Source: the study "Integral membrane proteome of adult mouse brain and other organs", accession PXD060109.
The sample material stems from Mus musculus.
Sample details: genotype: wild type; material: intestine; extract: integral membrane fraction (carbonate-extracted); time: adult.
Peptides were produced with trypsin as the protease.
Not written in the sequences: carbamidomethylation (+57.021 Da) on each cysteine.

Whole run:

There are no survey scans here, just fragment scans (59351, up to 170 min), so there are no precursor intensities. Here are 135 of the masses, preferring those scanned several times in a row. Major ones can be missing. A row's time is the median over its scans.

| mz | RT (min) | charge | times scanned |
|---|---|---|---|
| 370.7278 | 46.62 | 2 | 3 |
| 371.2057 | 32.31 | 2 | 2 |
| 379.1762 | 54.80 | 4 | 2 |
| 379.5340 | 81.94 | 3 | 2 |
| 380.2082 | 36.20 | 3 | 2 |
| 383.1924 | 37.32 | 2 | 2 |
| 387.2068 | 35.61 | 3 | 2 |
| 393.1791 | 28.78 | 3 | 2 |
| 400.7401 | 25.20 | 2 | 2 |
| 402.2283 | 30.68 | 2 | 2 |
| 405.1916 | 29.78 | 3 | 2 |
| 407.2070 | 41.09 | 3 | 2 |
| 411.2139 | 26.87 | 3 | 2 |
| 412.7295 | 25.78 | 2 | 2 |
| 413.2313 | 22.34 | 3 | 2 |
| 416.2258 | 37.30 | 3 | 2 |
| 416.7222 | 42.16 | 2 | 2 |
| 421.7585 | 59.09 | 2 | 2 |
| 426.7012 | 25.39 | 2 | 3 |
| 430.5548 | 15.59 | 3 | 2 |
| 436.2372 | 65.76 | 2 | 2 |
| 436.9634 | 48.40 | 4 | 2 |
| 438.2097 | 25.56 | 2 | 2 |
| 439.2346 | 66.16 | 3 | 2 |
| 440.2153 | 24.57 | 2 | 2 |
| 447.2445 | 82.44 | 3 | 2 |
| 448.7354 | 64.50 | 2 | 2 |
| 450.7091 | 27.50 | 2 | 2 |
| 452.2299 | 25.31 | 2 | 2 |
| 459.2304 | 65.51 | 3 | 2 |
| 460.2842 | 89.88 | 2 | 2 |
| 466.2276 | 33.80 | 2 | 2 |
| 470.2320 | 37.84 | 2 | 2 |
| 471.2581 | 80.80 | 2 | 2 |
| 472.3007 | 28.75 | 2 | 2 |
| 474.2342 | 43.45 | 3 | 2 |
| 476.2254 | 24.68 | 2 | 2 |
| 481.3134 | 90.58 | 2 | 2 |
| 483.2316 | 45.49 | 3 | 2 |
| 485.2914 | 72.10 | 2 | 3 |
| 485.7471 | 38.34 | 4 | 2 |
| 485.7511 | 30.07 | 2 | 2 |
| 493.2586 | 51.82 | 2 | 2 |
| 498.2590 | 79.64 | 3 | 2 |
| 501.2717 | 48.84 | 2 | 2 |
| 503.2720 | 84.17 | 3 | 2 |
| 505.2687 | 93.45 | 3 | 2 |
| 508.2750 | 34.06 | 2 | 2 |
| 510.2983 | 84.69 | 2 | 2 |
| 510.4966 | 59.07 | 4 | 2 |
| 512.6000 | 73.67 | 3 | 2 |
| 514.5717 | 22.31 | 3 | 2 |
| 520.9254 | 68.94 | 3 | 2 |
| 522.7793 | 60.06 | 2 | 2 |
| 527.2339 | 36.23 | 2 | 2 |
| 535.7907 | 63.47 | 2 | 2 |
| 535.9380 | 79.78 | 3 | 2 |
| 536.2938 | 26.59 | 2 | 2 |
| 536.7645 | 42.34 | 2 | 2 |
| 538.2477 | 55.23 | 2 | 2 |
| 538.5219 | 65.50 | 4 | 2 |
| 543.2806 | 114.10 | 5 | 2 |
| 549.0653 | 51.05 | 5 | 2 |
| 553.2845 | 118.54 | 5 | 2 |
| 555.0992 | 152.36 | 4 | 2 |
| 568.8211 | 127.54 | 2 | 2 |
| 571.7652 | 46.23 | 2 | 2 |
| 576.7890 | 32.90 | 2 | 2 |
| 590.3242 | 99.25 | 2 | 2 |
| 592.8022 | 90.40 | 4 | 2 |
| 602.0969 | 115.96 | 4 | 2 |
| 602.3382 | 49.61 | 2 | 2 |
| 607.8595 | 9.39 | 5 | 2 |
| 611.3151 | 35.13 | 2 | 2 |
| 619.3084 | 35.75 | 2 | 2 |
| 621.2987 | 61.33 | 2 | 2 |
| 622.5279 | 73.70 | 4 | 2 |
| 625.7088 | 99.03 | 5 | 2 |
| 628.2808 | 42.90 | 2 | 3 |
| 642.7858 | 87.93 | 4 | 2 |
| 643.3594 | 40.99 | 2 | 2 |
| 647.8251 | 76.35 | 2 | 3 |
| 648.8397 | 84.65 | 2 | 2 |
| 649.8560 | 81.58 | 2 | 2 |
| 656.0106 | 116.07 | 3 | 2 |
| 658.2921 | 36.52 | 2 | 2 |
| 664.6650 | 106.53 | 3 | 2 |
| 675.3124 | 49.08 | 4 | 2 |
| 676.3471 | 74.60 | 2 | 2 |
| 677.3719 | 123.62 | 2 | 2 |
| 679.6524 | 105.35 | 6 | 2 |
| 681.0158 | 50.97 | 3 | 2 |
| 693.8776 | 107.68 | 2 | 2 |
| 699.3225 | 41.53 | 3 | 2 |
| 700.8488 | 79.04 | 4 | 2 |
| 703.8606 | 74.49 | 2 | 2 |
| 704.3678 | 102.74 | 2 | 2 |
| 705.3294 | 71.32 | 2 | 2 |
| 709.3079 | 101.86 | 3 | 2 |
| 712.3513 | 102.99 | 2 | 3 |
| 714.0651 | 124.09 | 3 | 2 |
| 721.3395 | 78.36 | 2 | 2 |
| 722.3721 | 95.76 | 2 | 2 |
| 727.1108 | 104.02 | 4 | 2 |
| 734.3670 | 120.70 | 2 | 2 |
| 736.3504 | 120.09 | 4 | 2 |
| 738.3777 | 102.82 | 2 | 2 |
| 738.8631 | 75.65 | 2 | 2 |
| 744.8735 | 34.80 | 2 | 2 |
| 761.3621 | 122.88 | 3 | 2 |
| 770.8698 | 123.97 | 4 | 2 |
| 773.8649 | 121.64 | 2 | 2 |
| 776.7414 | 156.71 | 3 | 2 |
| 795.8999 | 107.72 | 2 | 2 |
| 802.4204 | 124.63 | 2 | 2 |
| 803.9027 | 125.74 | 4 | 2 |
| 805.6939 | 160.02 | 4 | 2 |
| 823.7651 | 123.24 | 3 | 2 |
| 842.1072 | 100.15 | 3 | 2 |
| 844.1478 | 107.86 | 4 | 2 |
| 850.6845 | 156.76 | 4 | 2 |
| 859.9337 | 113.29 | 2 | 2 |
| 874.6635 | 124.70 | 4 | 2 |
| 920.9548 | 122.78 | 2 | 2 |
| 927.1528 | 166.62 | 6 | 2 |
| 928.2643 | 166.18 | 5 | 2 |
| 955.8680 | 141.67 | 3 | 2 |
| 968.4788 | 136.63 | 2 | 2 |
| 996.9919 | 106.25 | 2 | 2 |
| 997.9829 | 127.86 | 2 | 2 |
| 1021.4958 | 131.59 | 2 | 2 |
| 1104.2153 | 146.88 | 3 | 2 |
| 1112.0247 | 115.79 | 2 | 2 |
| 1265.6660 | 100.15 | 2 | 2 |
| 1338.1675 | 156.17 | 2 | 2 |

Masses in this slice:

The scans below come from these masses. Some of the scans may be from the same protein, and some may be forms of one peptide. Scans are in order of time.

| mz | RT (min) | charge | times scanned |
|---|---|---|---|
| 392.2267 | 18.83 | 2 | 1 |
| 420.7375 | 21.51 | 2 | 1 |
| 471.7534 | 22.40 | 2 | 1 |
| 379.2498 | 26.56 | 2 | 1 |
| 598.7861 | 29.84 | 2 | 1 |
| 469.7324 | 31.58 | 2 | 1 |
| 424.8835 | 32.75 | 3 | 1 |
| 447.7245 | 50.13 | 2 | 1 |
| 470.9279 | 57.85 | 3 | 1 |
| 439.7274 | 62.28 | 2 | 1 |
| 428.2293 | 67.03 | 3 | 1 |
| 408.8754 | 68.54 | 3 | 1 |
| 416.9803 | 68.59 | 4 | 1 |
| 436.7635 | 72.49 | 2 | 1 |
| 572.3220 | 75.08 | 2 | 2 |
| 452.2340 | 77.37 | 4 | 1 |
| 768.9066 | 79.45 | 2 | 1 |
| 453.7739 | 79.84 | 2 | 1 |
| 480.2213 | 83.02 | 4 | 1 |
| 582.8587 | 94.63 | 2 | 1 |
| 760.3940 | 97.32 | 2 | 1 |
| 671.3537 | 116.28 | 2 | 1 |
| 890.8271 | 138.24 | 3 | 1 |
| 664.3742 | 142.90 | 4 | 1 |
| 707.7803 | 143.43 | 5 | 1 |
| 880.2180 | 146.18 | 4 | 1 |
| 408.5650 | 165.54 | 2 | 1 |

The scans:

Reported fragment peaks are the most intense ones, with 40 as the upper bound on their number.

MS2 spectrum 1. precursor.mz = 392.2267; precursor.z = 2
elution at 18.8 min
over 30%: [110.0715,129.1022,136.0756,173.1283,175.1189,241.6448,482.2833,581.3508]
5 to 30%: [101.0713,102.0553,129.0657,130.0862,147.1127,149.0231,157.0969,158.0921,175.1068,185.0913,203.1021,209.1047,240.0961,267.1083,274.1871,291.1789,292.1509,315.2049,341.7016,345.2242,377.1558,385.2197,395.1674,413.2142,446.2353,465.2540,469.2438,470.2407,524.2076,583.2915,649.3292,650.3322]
Identified fragments:
110.0715	Imm-H
175.1189	y1
581.3508	y5
274.1871	y2
203.1021	b2
291.1789	y5(2+)
185.0913	b2-H2O
175.1068	a2
158.0921	y1-NH3
341.7016	y6(2+)
Leading candidate: TTHAVVR, probability 90%
Protein: Adenosine deaminase (Ada, P03958)

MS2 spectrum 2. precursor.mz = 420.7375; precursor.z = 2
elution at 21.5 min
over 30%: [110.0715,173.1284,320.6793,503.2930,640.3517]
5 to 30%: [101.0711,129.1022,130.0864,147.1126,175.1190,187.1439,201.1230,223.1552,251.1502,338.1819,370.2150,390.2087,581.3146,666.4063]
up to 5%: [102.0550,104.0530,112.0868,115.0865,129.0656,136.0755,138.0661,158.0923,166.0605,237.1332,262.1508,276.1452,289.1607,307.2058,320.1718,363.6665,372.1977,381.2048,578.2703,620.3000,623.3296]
Identified fragments:
320.6793	y5(2+)
173.1284	a2
503.2930	y4
640.3517	y5
110.0715	Imm-H
390.2087	y3
175.1190	y1
338.1819	b3
223.1552	int HL-CO
251.1502	int HL
101.0711	Imm-Q
370.2150	y6(2+)
201.1230	b2
320.1718	b3-H2O
158.0923	y1-NH3
262.1508	y2
237.1332	int VH
623.3296	y5-NH3
112.0868	Imm-R-NH3
372.1977	y3-H2O
Leading candidate: TVHLQSR, probability 99%
Protein: Vesicle transport protein USE1 (Use1, Q9CQ56)

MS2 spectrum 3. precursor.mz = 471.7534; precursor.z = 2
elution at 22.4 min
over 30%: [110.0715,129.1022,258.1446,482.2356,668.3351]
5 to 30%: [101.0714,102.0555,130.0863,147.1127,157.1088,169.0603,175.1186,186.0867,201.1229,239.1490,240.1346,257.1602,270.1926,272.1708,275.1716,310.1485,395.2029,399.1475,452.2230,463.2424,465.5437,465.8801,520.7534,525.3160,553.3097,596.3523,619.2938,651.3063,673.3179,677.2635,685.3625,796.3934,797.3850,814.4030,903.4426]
Identified fragments:
668.3351	b6
129.1022	y1-H2O
258.1446	y2-NH3
147.1127	y1
257.1602	y2-H2O
130.0863	y1-NH3
796.3934	b7
270.1926	b2
275.1716	y2
553.3097	b5
463.2424	parent-NH3(2+)
102.0555	Imm-E
651.3063	b6-NH3
673.3179	y6
101.0714	Imm-Q
525.3160	a5
Leading candidate: RLPGEDQK, probability 99%
Protein: Peroxisome biogenesis factor 10 (Pex10, B1AUE5)

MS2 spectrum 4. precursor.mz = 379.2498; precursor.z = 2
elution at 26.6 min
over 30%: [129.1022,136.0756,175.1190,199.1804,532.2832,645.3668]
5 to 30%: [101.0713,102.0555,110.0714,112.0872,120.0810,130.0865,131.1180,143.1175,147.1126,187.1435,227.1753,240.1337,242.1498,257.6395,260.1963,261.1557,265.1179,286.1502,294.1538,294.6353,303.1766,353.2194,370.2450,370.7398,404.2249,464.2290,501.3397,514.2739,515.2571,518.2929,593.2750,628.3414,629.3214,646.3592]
Identified fragments:
129.1022	y1-H2O
147.1126	y1
370.2450	b3
130.0865	y1-NH3
101.0713	a1
370.7398	parent-NH3(2+)
501.3397	y5
240.1337	b2-NH3
353.2194	b3-NH3
Leading candidate: QKIIAGK, probability 50% / KGAQIIK, probability 35% / QKAVALK, probability 10%
Protein: Sperm motility kinase X (Q8C0X8), if the peptide is right

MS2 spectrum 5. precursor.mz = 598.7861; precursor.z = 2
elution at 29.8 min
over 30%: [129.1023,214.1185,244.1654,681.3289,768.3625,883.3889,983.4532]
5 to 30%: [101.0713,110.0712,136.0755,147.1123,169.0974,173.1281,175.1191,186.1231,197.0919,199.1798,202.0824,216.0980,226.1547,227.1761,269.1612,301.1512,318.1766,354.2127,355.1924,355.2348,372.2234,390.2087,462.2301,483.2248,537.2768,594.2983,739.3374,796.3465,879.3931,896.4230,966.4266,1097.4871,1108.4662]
Identified fragments:
768.3625	y7
983.4532	y9
681.3289	y6
214.1185	b2
594.2983	y5
896.4230	y8
101.0713	Imm-Q
175.1191	y1
390.2087	y3
197.0919	b2-NH3
301.1512	b3
216.0980	int SQ
1097.4871	y10
202.0824	int NS
879.3931	y8-NH3
537.2768	y4
483.2248	y9-H2O(2+)
186.1231	a2
966.4266	y9-NH3
Leading candidate: VNSQSSGFSQR, probability 99%
Protein: Solute carrier family 35 member F5 (Slc35f5, Q8R314)

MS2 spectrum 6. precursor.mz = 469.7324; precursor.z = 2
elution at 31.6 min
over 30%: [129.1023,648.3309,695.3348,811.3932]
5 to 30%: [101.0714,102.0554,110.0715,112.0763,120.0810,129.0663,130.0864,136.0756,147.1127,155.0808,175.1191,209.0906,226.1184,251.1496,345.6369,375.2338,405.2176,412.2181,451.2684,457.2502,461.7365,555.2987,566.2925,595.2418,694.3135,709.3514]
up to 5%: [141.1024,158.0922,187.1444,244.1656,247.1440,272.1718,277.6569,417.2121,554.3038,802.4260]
Identified fragments:
695.3348	y5
175.1191	y1
136.0756	Imm-Y
566.2925	y4
226.1184	b2-H2O
451.2684	y3
102.0554	Imm-E
412.2181	y6(2+)
158.0922	y1-NH3
Leading candidate: DKEDLYR, probability 99%
Protein: Uncharacterized protein (2310061I04Rik, Q3UM69)

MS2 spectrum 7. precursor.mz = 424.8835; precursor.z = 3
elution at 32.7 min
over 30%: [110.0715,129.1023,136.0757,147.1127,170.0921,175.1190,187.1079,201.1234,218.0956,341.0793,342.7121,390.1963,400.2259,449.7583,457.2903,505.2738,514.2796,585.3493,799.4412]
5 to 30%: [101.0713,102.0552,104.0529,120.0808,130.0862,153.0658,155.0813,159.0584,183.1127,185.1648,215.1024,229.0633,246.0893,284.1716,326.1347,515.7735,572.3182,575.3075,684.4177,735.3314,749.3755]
Identified fragments: no assignments
Leading candidate: no peptide assigned

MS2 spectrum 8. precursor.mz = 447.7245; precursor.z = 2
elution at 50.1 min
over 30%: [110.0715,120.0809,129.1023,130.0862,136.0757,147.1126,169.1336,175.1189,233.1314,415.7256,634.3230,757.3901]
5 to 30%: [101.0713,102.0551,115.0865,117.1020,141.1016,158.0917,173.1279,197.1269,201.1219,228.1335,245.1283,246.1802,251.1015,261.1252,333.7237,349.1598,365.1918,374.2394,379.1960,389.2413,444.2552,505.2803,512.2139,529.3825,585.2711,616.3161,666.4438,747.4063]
Identified fragments:
129.1023	y1-H2O
147.1126	y1
233.1314	a2
415.7256	parent-CH4SO(2+)
130.0862	y1-NH3
634.3230	y6
505.2803	y5
102.0551	Imm-E
374.2394	y4
246.1802	y2
616.3161	y6-H2O
585.2711	b6-CH4SO
228.1335	int GAV
261.1252	b2
747.4063	y7
197.1269	b2-CH4SO
Leading candidate: M[+15.9949]LEMGAVK, probability 99%
Protein: CMP-N-acetylneuraminate-beta-galactosamide-alpha-2,3-sialyltransferase 4 (St3gal4, Q91Y74)

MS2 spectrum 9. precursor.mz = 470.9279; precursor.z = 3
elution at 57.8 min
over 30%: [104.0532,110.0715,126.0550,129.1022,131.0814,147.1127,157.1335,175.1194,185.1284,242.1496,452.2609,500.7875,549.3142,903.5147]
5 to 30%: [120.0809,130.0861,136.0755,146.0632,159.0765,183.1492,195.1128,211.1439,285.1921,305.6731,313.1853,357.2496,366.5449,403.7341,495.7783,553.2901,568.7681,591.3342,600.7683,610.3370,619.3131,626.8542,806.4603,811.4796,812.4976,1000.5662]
Identified fragments:
129.1022	y1-H2O
131.0814	a2
110.0715	Imm-H
147.1127	y1
159.0765	b2
626.8542	y13(2+)
130.0861	y1-NH3
591.3342	y12(2+)
811.4796	y8
Leading candidate: SAAGEALHSLAGAKK, probability 90%
Protein: Peroxisome biogenesis factor 10 (Pex10, B1AUE5)

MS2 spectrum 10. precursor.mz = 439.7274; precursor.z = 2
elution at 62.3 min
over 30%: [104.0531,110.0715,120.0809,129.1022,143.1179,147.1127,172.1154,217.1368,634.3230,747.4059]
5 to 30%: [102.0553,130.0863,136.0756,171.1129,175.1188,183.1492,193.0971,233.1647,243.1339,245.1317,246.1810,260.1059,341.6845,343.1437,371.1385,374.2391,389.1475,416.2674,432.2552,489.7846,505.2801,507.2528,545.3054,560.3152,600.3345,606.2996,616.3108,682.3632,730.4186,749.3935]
Relative to scan 8, this peptide measures about 15.99 Da lighter. The peaks in common include that scan's y1, y2, y4, y5, y6 and y7. Moved by the same mass: that scan's b2 to 245.1317.
Identified fragments:
217.1368	a2
104.0531	Imm-M
634.3230	y6
143.1179	int AV-CO
747.4059	y7
129.1022	y1-H2O
147.1127	y1
505.2801	y5
246.1810	y2
374.2391	y4
130.0863	y1-NH3
616.3108	y6-H2O
245.1317	b2
389.1475	int EMGA
171.1129	int AV
260.1059	int MGA
102.0553	Imm-E
243.1339	int LE
Leading candidate: MLEMGAVK, probability 99%
Protein: CMP-N-acetylneuraminate-beta-galactosamide-alpha-2,3-sialyltransferase 4 (St3gal4, Q91Y74)

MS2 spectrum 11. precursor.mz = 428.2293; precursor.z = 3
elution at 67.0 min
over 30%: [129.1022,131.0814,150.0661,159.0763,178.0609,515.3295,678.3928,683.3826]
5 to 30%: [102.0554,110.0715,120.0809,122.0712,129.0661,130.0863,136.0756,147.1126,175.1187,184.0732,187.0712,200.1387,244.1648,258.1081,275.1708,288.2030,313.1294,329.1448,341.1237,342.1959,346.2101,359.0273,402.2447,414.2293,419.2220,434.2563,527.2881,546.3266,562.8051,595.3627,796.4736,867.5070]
Compared with scan 9, the neutral mass is about 128.10 Da lighter. Shared peaks include scan 9's b2 and y1. Shifted by that mass, divided by the ion's charge: that scan's y8 to 683.3826 (y7 here), y12(2+) to 527.2881 (y11(2+) here), y13(2+) to 562.8051 (y12(2+) here).
Identified fragments:
131.0814	a2
159.0763	b2
683.3826	y7
129.1022	y1-H2O
562.8051	y12(2+)
527.2881	y11(2+)
147.1126	y1
258.1081	int AGE
110.0715	Imm-H
546.3266	y6
130.0863	y1-NH3
342.1959	y7(2+)
200.1387	y2-H2O
329.1448	int AAGE
434.2563	y9(2+)
102.0554	Imm-E
796.4736	y8
867.5070	y9
275.1708	y3
346.2101	y4
Leading candidate: SAAGEALHSLAGAK, probability 99%
Protein: Peroxisome biogenesis factor 10 (Pex10, B1AUE5)

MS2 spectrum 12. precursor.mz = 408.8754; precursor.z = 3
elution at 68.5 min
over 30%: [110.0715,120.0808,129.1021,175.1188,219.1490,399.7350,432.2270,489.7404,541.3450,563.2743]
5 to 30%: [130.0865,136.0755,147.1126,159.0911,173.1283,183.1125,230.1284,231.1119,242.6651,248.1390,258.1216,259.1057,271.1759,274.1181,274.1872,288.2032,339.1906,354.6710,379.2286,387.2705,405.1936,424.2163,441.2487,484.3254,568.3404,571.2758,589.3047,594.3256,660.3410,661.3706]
Identified fragments:
120.0808	Imm-F
432.2270	y7(2+)
563.2743	y9(2+)
489.7404	y8(2+)
175.1188	y1
219.1490	a2
159.0911	Imm-W
230.1284	int WA-CO
660.3410	y6-NH3
589.3047	y5-NH3
339.1906	y6(2+)
258.1216	int WA
Leading candidate: VFDWASTSRR, probability 99%
Protein: ATPase family AAA domain-containing protein 3A (Atad3a, Q925I1)

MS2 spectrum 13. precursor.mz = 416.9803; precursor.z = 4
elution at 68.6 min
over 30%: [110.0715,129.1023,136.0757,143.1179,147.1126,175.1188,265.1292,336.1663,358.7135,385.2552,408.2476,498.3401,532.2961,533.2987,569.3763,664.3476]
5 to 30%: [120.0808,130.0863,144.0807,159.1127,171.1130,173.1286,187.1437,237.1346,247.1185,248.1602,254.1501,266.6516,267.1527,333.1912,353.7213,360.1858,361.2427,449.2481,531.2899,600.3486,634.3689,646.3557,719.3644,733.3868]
Identified fragments:
110.0715	Imm-H
129.1023	y1-H2O
147.1126	y1
136.0757	Imm-Y
120.0808	b2-H2O(2+)
130.0863	y1-NH3
361.2427	y3
Leading candidate: KQTIHYYEQITLK, probability 60% / other, probability 40%
Protein: CMP-N-acetylneuraminate-beta-galactosamide-alpha-2,3-sialyltransferase 4 (St3gal4, Q91Y74), if the peptide is right

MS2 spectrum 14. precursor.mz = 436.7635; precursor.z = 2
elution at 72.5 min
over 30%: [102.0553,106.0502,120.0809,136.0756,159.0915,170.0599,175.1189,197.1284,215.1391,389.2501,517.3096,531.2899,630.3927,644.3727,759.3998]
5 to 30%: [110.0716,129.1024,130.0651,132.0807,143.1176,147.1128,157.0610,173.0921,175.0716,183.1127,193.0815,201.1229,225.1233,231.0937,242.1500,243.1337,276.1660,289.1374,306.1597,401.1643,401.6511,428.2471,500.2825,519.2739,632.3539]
Identified fragments:
517.3096	y4
175.1189	y1
630.3927	y5
215.1391	a2
389.2501	y3
102.0553	a1
500.2825	y4-NH3
243.1337	b2
276.1660	y2
428.2471	parent-NH3(2+)
225.1233	b2-H2O
Leading candidate: EILQLTR, probability 60% / ELIQLTR, probability 30% / EILQITR, probability 5%
Protein: Uncharacterized protein (2310061I04Rik, Q3UM69) (or a close relative)

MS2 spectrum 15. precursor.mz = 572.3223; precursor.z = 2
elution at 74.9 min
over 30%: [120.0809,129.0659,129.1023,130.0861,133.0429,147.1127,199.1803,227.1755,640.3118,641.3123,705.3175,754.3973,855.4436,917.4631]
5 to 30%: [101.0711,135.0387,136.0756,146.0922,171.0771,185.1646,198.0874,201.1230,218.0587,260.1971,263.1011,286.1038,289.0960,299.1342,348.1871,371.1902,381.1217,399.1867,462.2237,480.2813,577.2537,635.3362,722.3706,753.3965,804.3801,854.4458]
Identified fragments:
227.1755	b2
705.3175	y6
199.1803	a2
917.4631	y8
101.0711	Imm-Q
804.3801	y7
462.2237	y4
577.2537	y5
Leading candidate: LLLVQDASER, probability 99%
Protein: STARD3 N-terminal-like protein (Stard3nl, Q9DCI3)
Probably mixed in: AGCTLCGYLK, 2+, precursor 571.77. Ions: b2 129.0659, y1 147.1127, y2 260.1971, b3 289.0960, y4 480.2813, y5 640.3118, y6 753.3965

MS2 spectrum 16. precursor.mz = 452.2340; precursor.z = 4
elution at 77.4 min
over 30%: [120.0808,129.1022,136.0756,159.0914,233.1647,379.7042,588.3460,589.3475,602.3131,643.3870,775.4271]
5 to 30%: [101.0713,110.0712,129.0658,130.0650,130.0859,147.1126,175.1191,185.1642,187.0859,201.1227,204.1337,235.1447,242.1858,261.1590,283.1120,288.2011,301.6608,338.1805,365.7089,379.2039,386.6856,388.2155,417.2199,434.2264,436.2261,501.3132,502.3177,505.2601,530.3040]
Identified fragments:
129.1022	y1-H2O
120.0808	Imm-F
136.0756	Imm-Y
602.3131	y6
204.1337	y2
301.6608	y6(2+)
147.1126	y1
434.2264	y4
283.1120	a2
365.7089	y7(2+)
505.2601	y5
130.0859	y1-NH3
Leading candidate: M[+15.9949]YFDKYVLKPATEGK, probability 90%
Protein: ATPase family AAA domain-containing protein 3A (Atad3a, Q925I1)

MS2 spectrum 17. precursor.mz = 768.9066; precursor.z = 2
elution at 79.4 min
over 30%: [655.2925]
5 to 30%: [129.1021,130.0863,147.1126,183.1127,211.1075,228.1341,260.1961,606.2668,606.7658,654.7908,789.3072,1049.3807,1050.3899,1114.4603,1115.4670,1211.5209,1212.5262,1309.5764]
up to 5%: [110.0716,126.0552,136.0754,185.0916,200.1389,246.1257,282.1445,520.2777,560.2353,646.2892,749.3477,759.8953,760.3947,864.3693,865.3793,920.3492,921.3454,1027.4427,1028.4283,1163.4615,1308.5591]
Identified fragments:
260.1961	y2
147.1126	y1
129.1021	y1-H2O
130.0863	y1-NH3
520.2777	y8-H2O(2+)
760.3947	parent-NH3(2+)
759.8953	parent-H2O(2+)
136.0754	Imm-Y
110.0716	Imm-H
Leading candidate: QTIHYYEQITLK, probability 60% / other, probability 40%
Protein: CMP-N-acetylneuraminate-beta-galactosamide-alpha-2,3-sialyltransferase 4 (St3gal4, Q91Y74), if the peptide is right

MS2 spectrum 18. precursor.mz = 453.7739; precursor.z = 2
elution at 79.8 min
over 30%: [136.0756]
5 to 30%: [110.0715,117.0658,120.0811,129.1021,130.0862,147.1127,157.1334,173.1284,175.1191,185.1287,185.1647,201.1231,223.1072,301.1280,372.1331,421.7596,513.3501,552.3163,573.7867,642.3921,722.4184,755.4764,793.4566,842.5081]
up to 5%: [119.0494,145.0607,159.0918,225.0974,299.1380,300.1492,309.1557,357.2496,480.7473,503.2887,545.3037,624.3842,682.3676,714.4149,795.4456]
Identified fragments:
136.0756	Imm-Y
722.4184	y6
793.4566	y7
157.1334	a2
552.3163	y4
175.1191	y1
185.1287	b2
714.4149	b7-H2O
Leading candidate: LAGITYLR, probability 95%
Protein: Peroxisome biogenesis factor 10 (Pex10, B1AUE5)
Probably mixed in: GSYHSLYYSIERPLK, 4+, precursor 453.99. Ions: b2 145.0607, y1 147.1127, y3 357.2496, y4 513.3501, y5 642.3921, y6 755.4764, y7 842.5081

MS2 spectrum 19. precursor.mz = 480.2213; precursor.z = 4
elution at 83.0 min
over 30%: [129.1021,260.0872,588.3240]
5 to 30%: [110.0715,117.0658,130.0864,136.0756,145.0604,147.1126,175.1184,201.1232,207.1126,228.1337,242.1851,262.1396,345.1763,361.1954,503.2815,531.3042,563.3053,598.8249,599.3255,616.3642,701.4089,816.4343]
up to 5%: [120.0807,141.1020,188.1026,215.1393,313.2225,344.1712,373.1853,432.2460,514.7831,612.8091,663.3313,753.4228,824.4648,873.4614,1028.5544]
Identified fragments: no assignments
Leading candidate: no peptide assigned
Several fragments fit a peptide of similar m/z: IKAPGFAHLAGLDK, 3+, precursor 479.95. Ions: y1 147.1126, b2 242.1851, y2 262.1396, b3 313.2225, y4 432.2460, y5 503.2815, y6 616.3642, y7 753.4228, y8 824.4648, y10 1028.5544

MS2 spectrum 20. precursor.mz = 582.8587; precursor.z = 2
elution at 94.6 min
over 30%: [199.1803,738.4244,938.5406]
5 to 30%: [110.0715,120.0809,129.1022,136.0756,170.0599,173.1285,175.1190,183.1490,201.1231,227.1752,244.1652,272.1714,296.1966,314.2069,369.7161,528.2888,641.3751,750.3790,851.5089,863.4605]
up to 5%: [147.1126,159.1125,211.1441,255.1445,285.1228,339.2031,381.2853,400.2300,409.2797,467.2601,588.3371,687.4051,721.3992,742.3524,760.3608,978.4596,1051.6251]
Identified fragments:
738.4244	y6
938.5406	y8
199.1803	a2
296.1966	b3-H2O
227.1752	b2
369.7161	y6(2+)
314.2069	b3
528.2888	y4
173.1285	int LS-CO
201.1231	int LS
851.5089	y7
183.1490	int LP-CO
272.1714	y2
641.3751	y5
175.1190	y1
211.1441	int LP
721.3992	y6-NH3
467.2601	int PIQQ
255.1445	y2-NH3
400.2300	y3
339.2031	int PIQ
409.2797	b4-H2O
1051.6251	y9
Leading candidate: LLSLPIQQPR, probability 99%
Protein: CMP-N-acetylneuraminate-beta-galactosamide-alpha-2,3-sialyltransferase 4 (St3gal4, Q91Y74)

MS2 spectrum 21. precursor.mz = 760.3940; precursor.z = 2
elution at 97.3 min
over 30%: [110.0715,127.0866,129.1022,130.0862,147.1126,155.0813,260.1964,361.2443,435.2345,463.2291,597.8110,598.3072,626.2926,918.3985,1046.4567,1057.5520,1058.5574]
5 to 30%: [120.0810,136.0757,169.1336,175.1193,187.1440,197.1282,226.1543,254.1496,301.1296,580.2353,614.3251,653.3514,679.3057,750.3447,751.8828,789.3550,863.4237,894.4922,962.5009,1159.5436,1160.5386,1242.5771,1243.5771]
Identified fragments:
110.0715	Imm-H
463.2291	b4
147.1126	y1
129.1022	y1-H2O
435.2345	a4
1046.4567	b8
260.1964	y2
626.2926	b5
361.2443	y3
918.3985	b7
1058.5574	y8 M+1
130.0862	y1-NH3
1057.5520	y8
597.8110	y9(2+)
789.3550	b6
136.0757	Imm-Y
894.4922	y7
1242.5771	b10-H2O
1160.5386	b9 M+1
1159.5436	b9
751.8828	parent-NH3(2+)
301.1296	int HY
Leading candidate: [-17.0265]-QTIHYYEQITLK, probability 99%
Protein: CMP-N-acetylneuraminate-beta-galactosamide-alpha-2,3-sialyltransferase 4 (St3gal4, Q91Y74)

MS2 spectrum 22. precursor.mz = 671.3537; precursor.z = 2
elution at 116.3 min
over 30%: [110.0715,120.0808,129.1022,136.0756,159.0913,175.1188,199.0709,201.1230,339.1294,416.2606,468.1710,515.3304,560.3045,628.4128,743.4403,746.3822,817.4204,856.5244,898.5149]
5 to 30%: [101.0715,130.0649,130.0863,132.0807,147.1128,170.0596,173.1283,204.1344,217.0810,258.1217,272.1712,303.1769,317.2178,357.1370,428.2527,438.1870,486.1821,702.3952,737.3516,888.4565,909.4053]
Identified fragments:
743.4403	y6
856.5244	y7
416.2606	y3
199.0709	b2
175.1188	y1
628.4128	y5
515.3304	y4
468.1710	b5-H2O
339.1294	b4-H2O
303.1769	y2
217.0810	int SE
357.1370	b4
486.1821	b5
101.0715	Imm-Q
Leading candidate: [-17.0265]-QSASELDLVLQR, probability 99%
Protein: Vesicle transport protein USE1 (Use1, Q9CQ56)
Probably mixed in: WGGHWLGDNTAAWDQLGK, 3+, precursor 671.32. Ions: y1 147.1128, y2 204.1344, y3 317.2178, b4 438.1870, y5 560.3045, b6 737.3516, y6 746.3822, y7 817.4204, y8 888.4565

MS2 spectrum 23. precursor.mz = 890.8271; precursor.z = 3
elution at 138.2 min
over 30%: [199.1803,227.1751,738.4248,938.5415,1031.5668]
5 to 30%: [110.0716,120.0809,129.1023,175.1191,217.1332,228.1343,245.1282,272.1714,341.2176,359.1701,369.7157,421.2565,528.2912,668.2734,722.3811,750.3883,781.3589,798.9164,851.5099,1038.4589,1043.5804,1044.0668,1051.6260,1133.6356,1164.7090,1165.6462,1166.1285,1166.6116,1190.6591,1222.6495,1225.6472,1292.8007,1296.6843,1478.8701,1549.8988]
Compared with scan 20, this peptide measures about 1505.76 Da heavier. Recurring here: scan 20's y1, y2, y4, y6, y6(2+), y7, y8 and y9.
Identified fragments:
738.4248	y6
199.1803	a2
938.5415	y8
227.1751	b2
1051.6260	y9
851.5099	y7
341.2176	b3
1164.7090	y10
120.0809	Imm-F
1549.8988	y14
369.7157	y6(2+)
228.1343	int LN
272.1714	y2
781.3589	int PFFM[+15.9949]EI
1043.5804	y18(2+)
217.1332	int PF-CO
175.1191	y1
1478.8701	y13
1222.6495	y21(2+)
668.2734	int PFFM[+15.9949]E
1292.8007	y11
359.1701	int NPF
245.1282	int PF
1190.6591	y21-CH4SO(2+)
528.2912	y4
Leading candidate: ILNPFFM[+15.9949]EIAADKLLSLPIQQPR, probability 99%
Protein: CMP-N-acetylneuraminate-beta-galactosamide-alpha-2,3-sialyltransferase 4 (St3gal4, Q91Y74)

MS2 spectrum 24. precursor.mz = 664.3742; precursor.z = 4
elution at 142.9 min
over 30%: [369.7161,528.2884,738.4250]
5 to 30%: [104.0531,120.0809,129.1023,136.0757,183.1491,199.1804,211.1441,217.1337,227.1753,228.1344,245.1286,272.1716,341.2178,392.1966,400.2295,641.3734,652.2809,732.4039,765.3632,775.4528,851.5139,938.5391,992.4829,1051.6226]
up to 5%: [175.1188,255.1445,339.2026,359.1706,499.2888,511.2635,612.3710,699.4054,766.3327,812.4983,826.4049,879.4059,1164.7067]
Relative to scan 23, this peptide measures about 15.99 Da lighter. Shared peaks include scan 23's y2, y4, y6, y6(2+), y7, y8, y9 and y10.
Identified fragments:
738.4250	y6
528.2884	y4
369.7161	y6(2+)
199.1804	a2
641.3734	y5
183.1491	int LP-CO
227.1753	b2
120.0809	Imm-F
938.5391	y8
341.2178	b3
272.1716	y2
1051.6226	y9
992.4829	b8
400.2295	y3
211.1441	int LP
392.1966	int PFF
217.1337	int PF-CO
652.2809	int PFFME
245.1286	int PF
851.5139	y7
732.4039	b6
765.3632	int PFFMEI
104.0531	Imm-M
775.4528	y14(2+)
228.1344	int LN
255.1445	y2-NH3
1164.7067	y10
359.1706	int NPF
339.2026	int PIQ
511.2635	y4-NH3
175.1188	y1
Leading candidate: ILNPFFMEIAADKLLSLPIQQPR, probability 99%
Protein: CMP-N-acetylneuraminate-beta-galactosamide-alpha-2,3-sialyltransferase 4 (St3gal4, Q91Y74)

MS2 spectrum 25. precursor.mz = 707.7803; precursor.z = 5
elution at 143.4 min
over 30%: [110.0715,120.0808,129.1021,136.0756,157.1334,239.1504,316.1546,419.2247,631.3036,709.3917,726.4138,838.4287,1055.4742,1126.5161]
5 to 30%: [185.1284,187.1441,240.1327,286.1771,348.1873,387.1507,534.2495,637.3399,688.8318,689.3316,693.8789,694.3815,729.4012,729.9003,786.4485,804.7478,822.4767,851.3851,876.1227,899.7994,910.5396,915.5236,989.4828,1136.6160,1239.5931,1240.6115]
Identified fragments:
110.0715	Imm-H
631.3036	y6
136.0756	Imm-Y
316.1546	y6(2+)
1126.5161	y11
129.1021	y1-H2O
709.3917	b7-NH3
726.4138	b7
1055.4742	y10
239.1504	b2-H2O
157.1334	int LA-CO
419.2247	y4
120.0808	b2-H2O(2+)
240.1327	b2-NH3
185.1284	int LA
534.2495	y5
851.3851	y8
1239.5931	y12
286.1771	int AIT
822.4767	b8-NH3
910.5396	b9
689.3316	y13(2+) M+1
348.1873	y3
688.8318	y13(2+)
Leading candidate: QKPTTGLLAITLALHLCDLVHIAGFGYPDASNK, probability 90%
Protein: CMP-N-acetylneuraminate-beta-galactosamide-alpha-2,3-sialyltransferase 4 (St3gal4, Q91Y74)

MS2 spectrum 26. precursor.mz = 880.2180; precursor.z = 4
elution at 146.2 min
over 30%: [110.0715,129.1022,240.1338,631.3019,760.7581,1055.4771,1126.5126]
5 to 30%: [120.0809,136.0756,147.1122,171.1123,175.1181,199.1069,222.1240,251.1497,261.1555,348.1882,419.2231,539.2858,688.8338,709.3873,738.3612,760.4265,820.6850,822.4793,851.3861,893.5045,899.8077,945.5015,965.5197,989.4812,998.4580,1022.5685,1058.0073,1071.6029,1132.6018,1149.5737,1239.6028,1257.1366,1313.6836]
Relative to scan 25, the neutral mass is about 17.02 Da lighter. Recurring here: that scan's y3, y4, y6, y8, y10, y11, y12 and y13(2+). Shifted by that mass: scan 25's b7 to 709.3873, b9 to 893.5045.
Identified fragments:
110.0715	Imm-H
129.1022	y1-H2O
1126.5126	y11
631.3019	y6
1055.4771	y10
240.1338	b2
760.7581	b21(3+) M+1
419.2231	y4
851.3861	y8
760.4265	b21(3+)
1239.6028	y12
136.0756	Imm-Y
688.8338	y13(2+)
120.0809	Imm-F
1071.6029	b20(2+)
965.5197	b18(2+)
171.1123	int GL
261.1555	y2
822.4793	b8
251.1497	int LH
709.3873	b7
348.1882	y3
738.3612	y14(2+)
998.4580	y9
222.1240	b2-H2O
539.2858	b5
893.5045	b9
147.1122	y1
199.1069	int PT
1149.5737	y21(2+)
Leading candidate: [-17.0265]-QKPTTGLLAITLALHLCDLVHIAGFGYPDASNK, probability 99%
Protein: CMP-N-acetylneuraminate-beta-galactosamide-alpha-2,3-sialyltransferase 4 (St3gal4, Q91Y74)

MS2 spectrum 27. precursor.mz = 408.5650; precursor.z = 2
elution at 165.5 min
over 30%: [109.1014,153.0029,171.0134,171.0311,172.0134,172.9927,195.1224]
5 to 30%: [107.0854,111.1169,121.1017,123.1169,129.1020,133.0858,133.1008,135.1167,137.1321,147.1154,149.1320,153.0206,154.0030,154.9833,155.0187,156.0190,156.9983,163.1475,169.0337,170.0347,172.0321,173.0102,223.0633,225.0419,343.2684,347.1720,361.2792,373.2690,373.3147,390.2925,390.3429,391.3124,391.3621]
Identified fragments: no assignments
Leading candidate: not identified

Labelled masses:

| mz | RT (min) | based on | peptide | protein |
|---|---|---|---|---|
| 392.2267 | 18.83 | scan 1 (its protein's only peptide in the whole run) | TTHAVVR | Ada (rests on one peptide) |
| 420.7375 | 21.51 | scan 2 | TVHLQSR | Use1 |
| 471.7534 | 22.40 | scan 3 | RLPGEDQK | Pex10 |
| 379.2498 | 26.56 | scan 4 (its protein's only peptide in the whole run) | QKIIAGK (only a guess) | Sperm motility kinase X (Q8C0X8), if the peptide is right (rests on one peptide) |
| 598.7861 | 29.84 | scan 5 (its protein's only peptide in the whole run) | VNSQSSGFSQR | Slc35f5 (rests on one peptide) |
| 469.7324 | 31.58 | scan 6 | DKEDLYR | Uncharacterized protein (Q3UM69) |
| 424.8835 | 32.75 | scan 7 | not assigned | - |
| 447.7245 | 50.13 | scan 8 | M[+15.9949]LEMGAVK | St3gal4 |
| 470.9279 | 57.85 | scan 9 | SAAGEALHSLAGAKK | Pex10 |
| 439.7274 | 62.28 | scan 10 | MLEMGAVK | St3gal4 |
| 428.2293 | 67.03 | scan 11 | SAAGEALHSLAGAK | Pex10 |
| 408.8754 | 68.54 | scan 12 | VFDWASTSRR | Atad3a |
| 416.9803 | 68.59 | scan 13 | KQTIHYYEQITLK (uncertain) | St3gal4, if the peptide is right |
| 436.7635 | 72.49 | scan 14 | EILQLTR (I or L uncertain) | Uncharacterized protein (Q3UM69) (or a close relative) |
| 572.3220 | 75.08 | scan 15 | LLLVQDASER | Stard3nl |
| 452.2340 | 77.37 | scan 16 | M[+15.9949]YFDKYVLKPATEGK | Atad3a |
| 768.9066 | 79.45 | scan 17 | QTIHYYEQITLK (uncertain) | St3gal4, if the peptide is right |
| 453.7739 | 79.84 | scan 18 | LAGITYLR | Pex10 |
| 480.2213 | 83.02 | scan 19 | not assigned | - |
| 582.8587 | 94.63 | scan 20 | LLSLPIQQPR | St3gal4 |
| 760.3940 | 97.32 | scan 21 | [-17.0265]-QTIHYYEQITLK | St3gal4 |
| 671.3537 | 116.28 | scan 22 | [-17.0265]-QSASELDLVLQR | Use1 |
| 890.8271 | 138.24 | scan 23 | ILNPFFM[+15.9949]EIAADKLLSLPIQQPR | St3gal4 |
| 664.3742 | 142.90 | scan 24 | ILNPFFMEIAADKLLSLPIQQPR | St3gal4 |
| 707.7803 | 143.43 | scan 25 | QKPTTGLLAITLALHLCDLVHIAGFGYPDASNK | St3gal4 |
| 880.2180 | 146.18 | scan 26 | [-17.0265]-QKPTTGLLAITLALHLCDLVHIAGFGYPDASNK | St3gal4 |
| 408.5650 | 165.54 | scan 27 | not assigned | - |

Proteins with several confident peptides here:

- Scans 2 and 22: 2 peptides of Vesicle transport protein USE1 (Use1, Q9CQ56). These scans cover residues 119-125 and 164-175 of its 270 residues.
- Scans 3, 9, 11 and 18: 4 peptides of Peroxisome biogenesis factor 10 (Pex10, B1AUE5). These scans cover residues 25-39, 193-200 and 203-210 of its 324 residues.
- Scans 6 and 14: 2 peptides of Uncharacterized protein (2310061I04Rik, Q3UM69). These scans cover residues 237-243 and 272-278 of its 338 residues. 1 of the peptides could also come from a close relative.
- Scans 8, 10, 20, 21, 23, 24, 25 and 26: 5 peptides of CMP-N-acetylneuraminate-beta-galactosamide-alpha-2,3-sialyltransferase 4 (St3gal4, Q91Y74). These scans cover residues 231-253, 257-289, 291-302 and 321-328 of its 333 residues. Scans 13 and 17 may belong here too.
- Scans 12 and 16: 2 peptides of ATPase family AAA domain-containing protein 3A (Atad3a, Q925I1). These scans cover residues 394-403 and 486-500 of its 591 residues.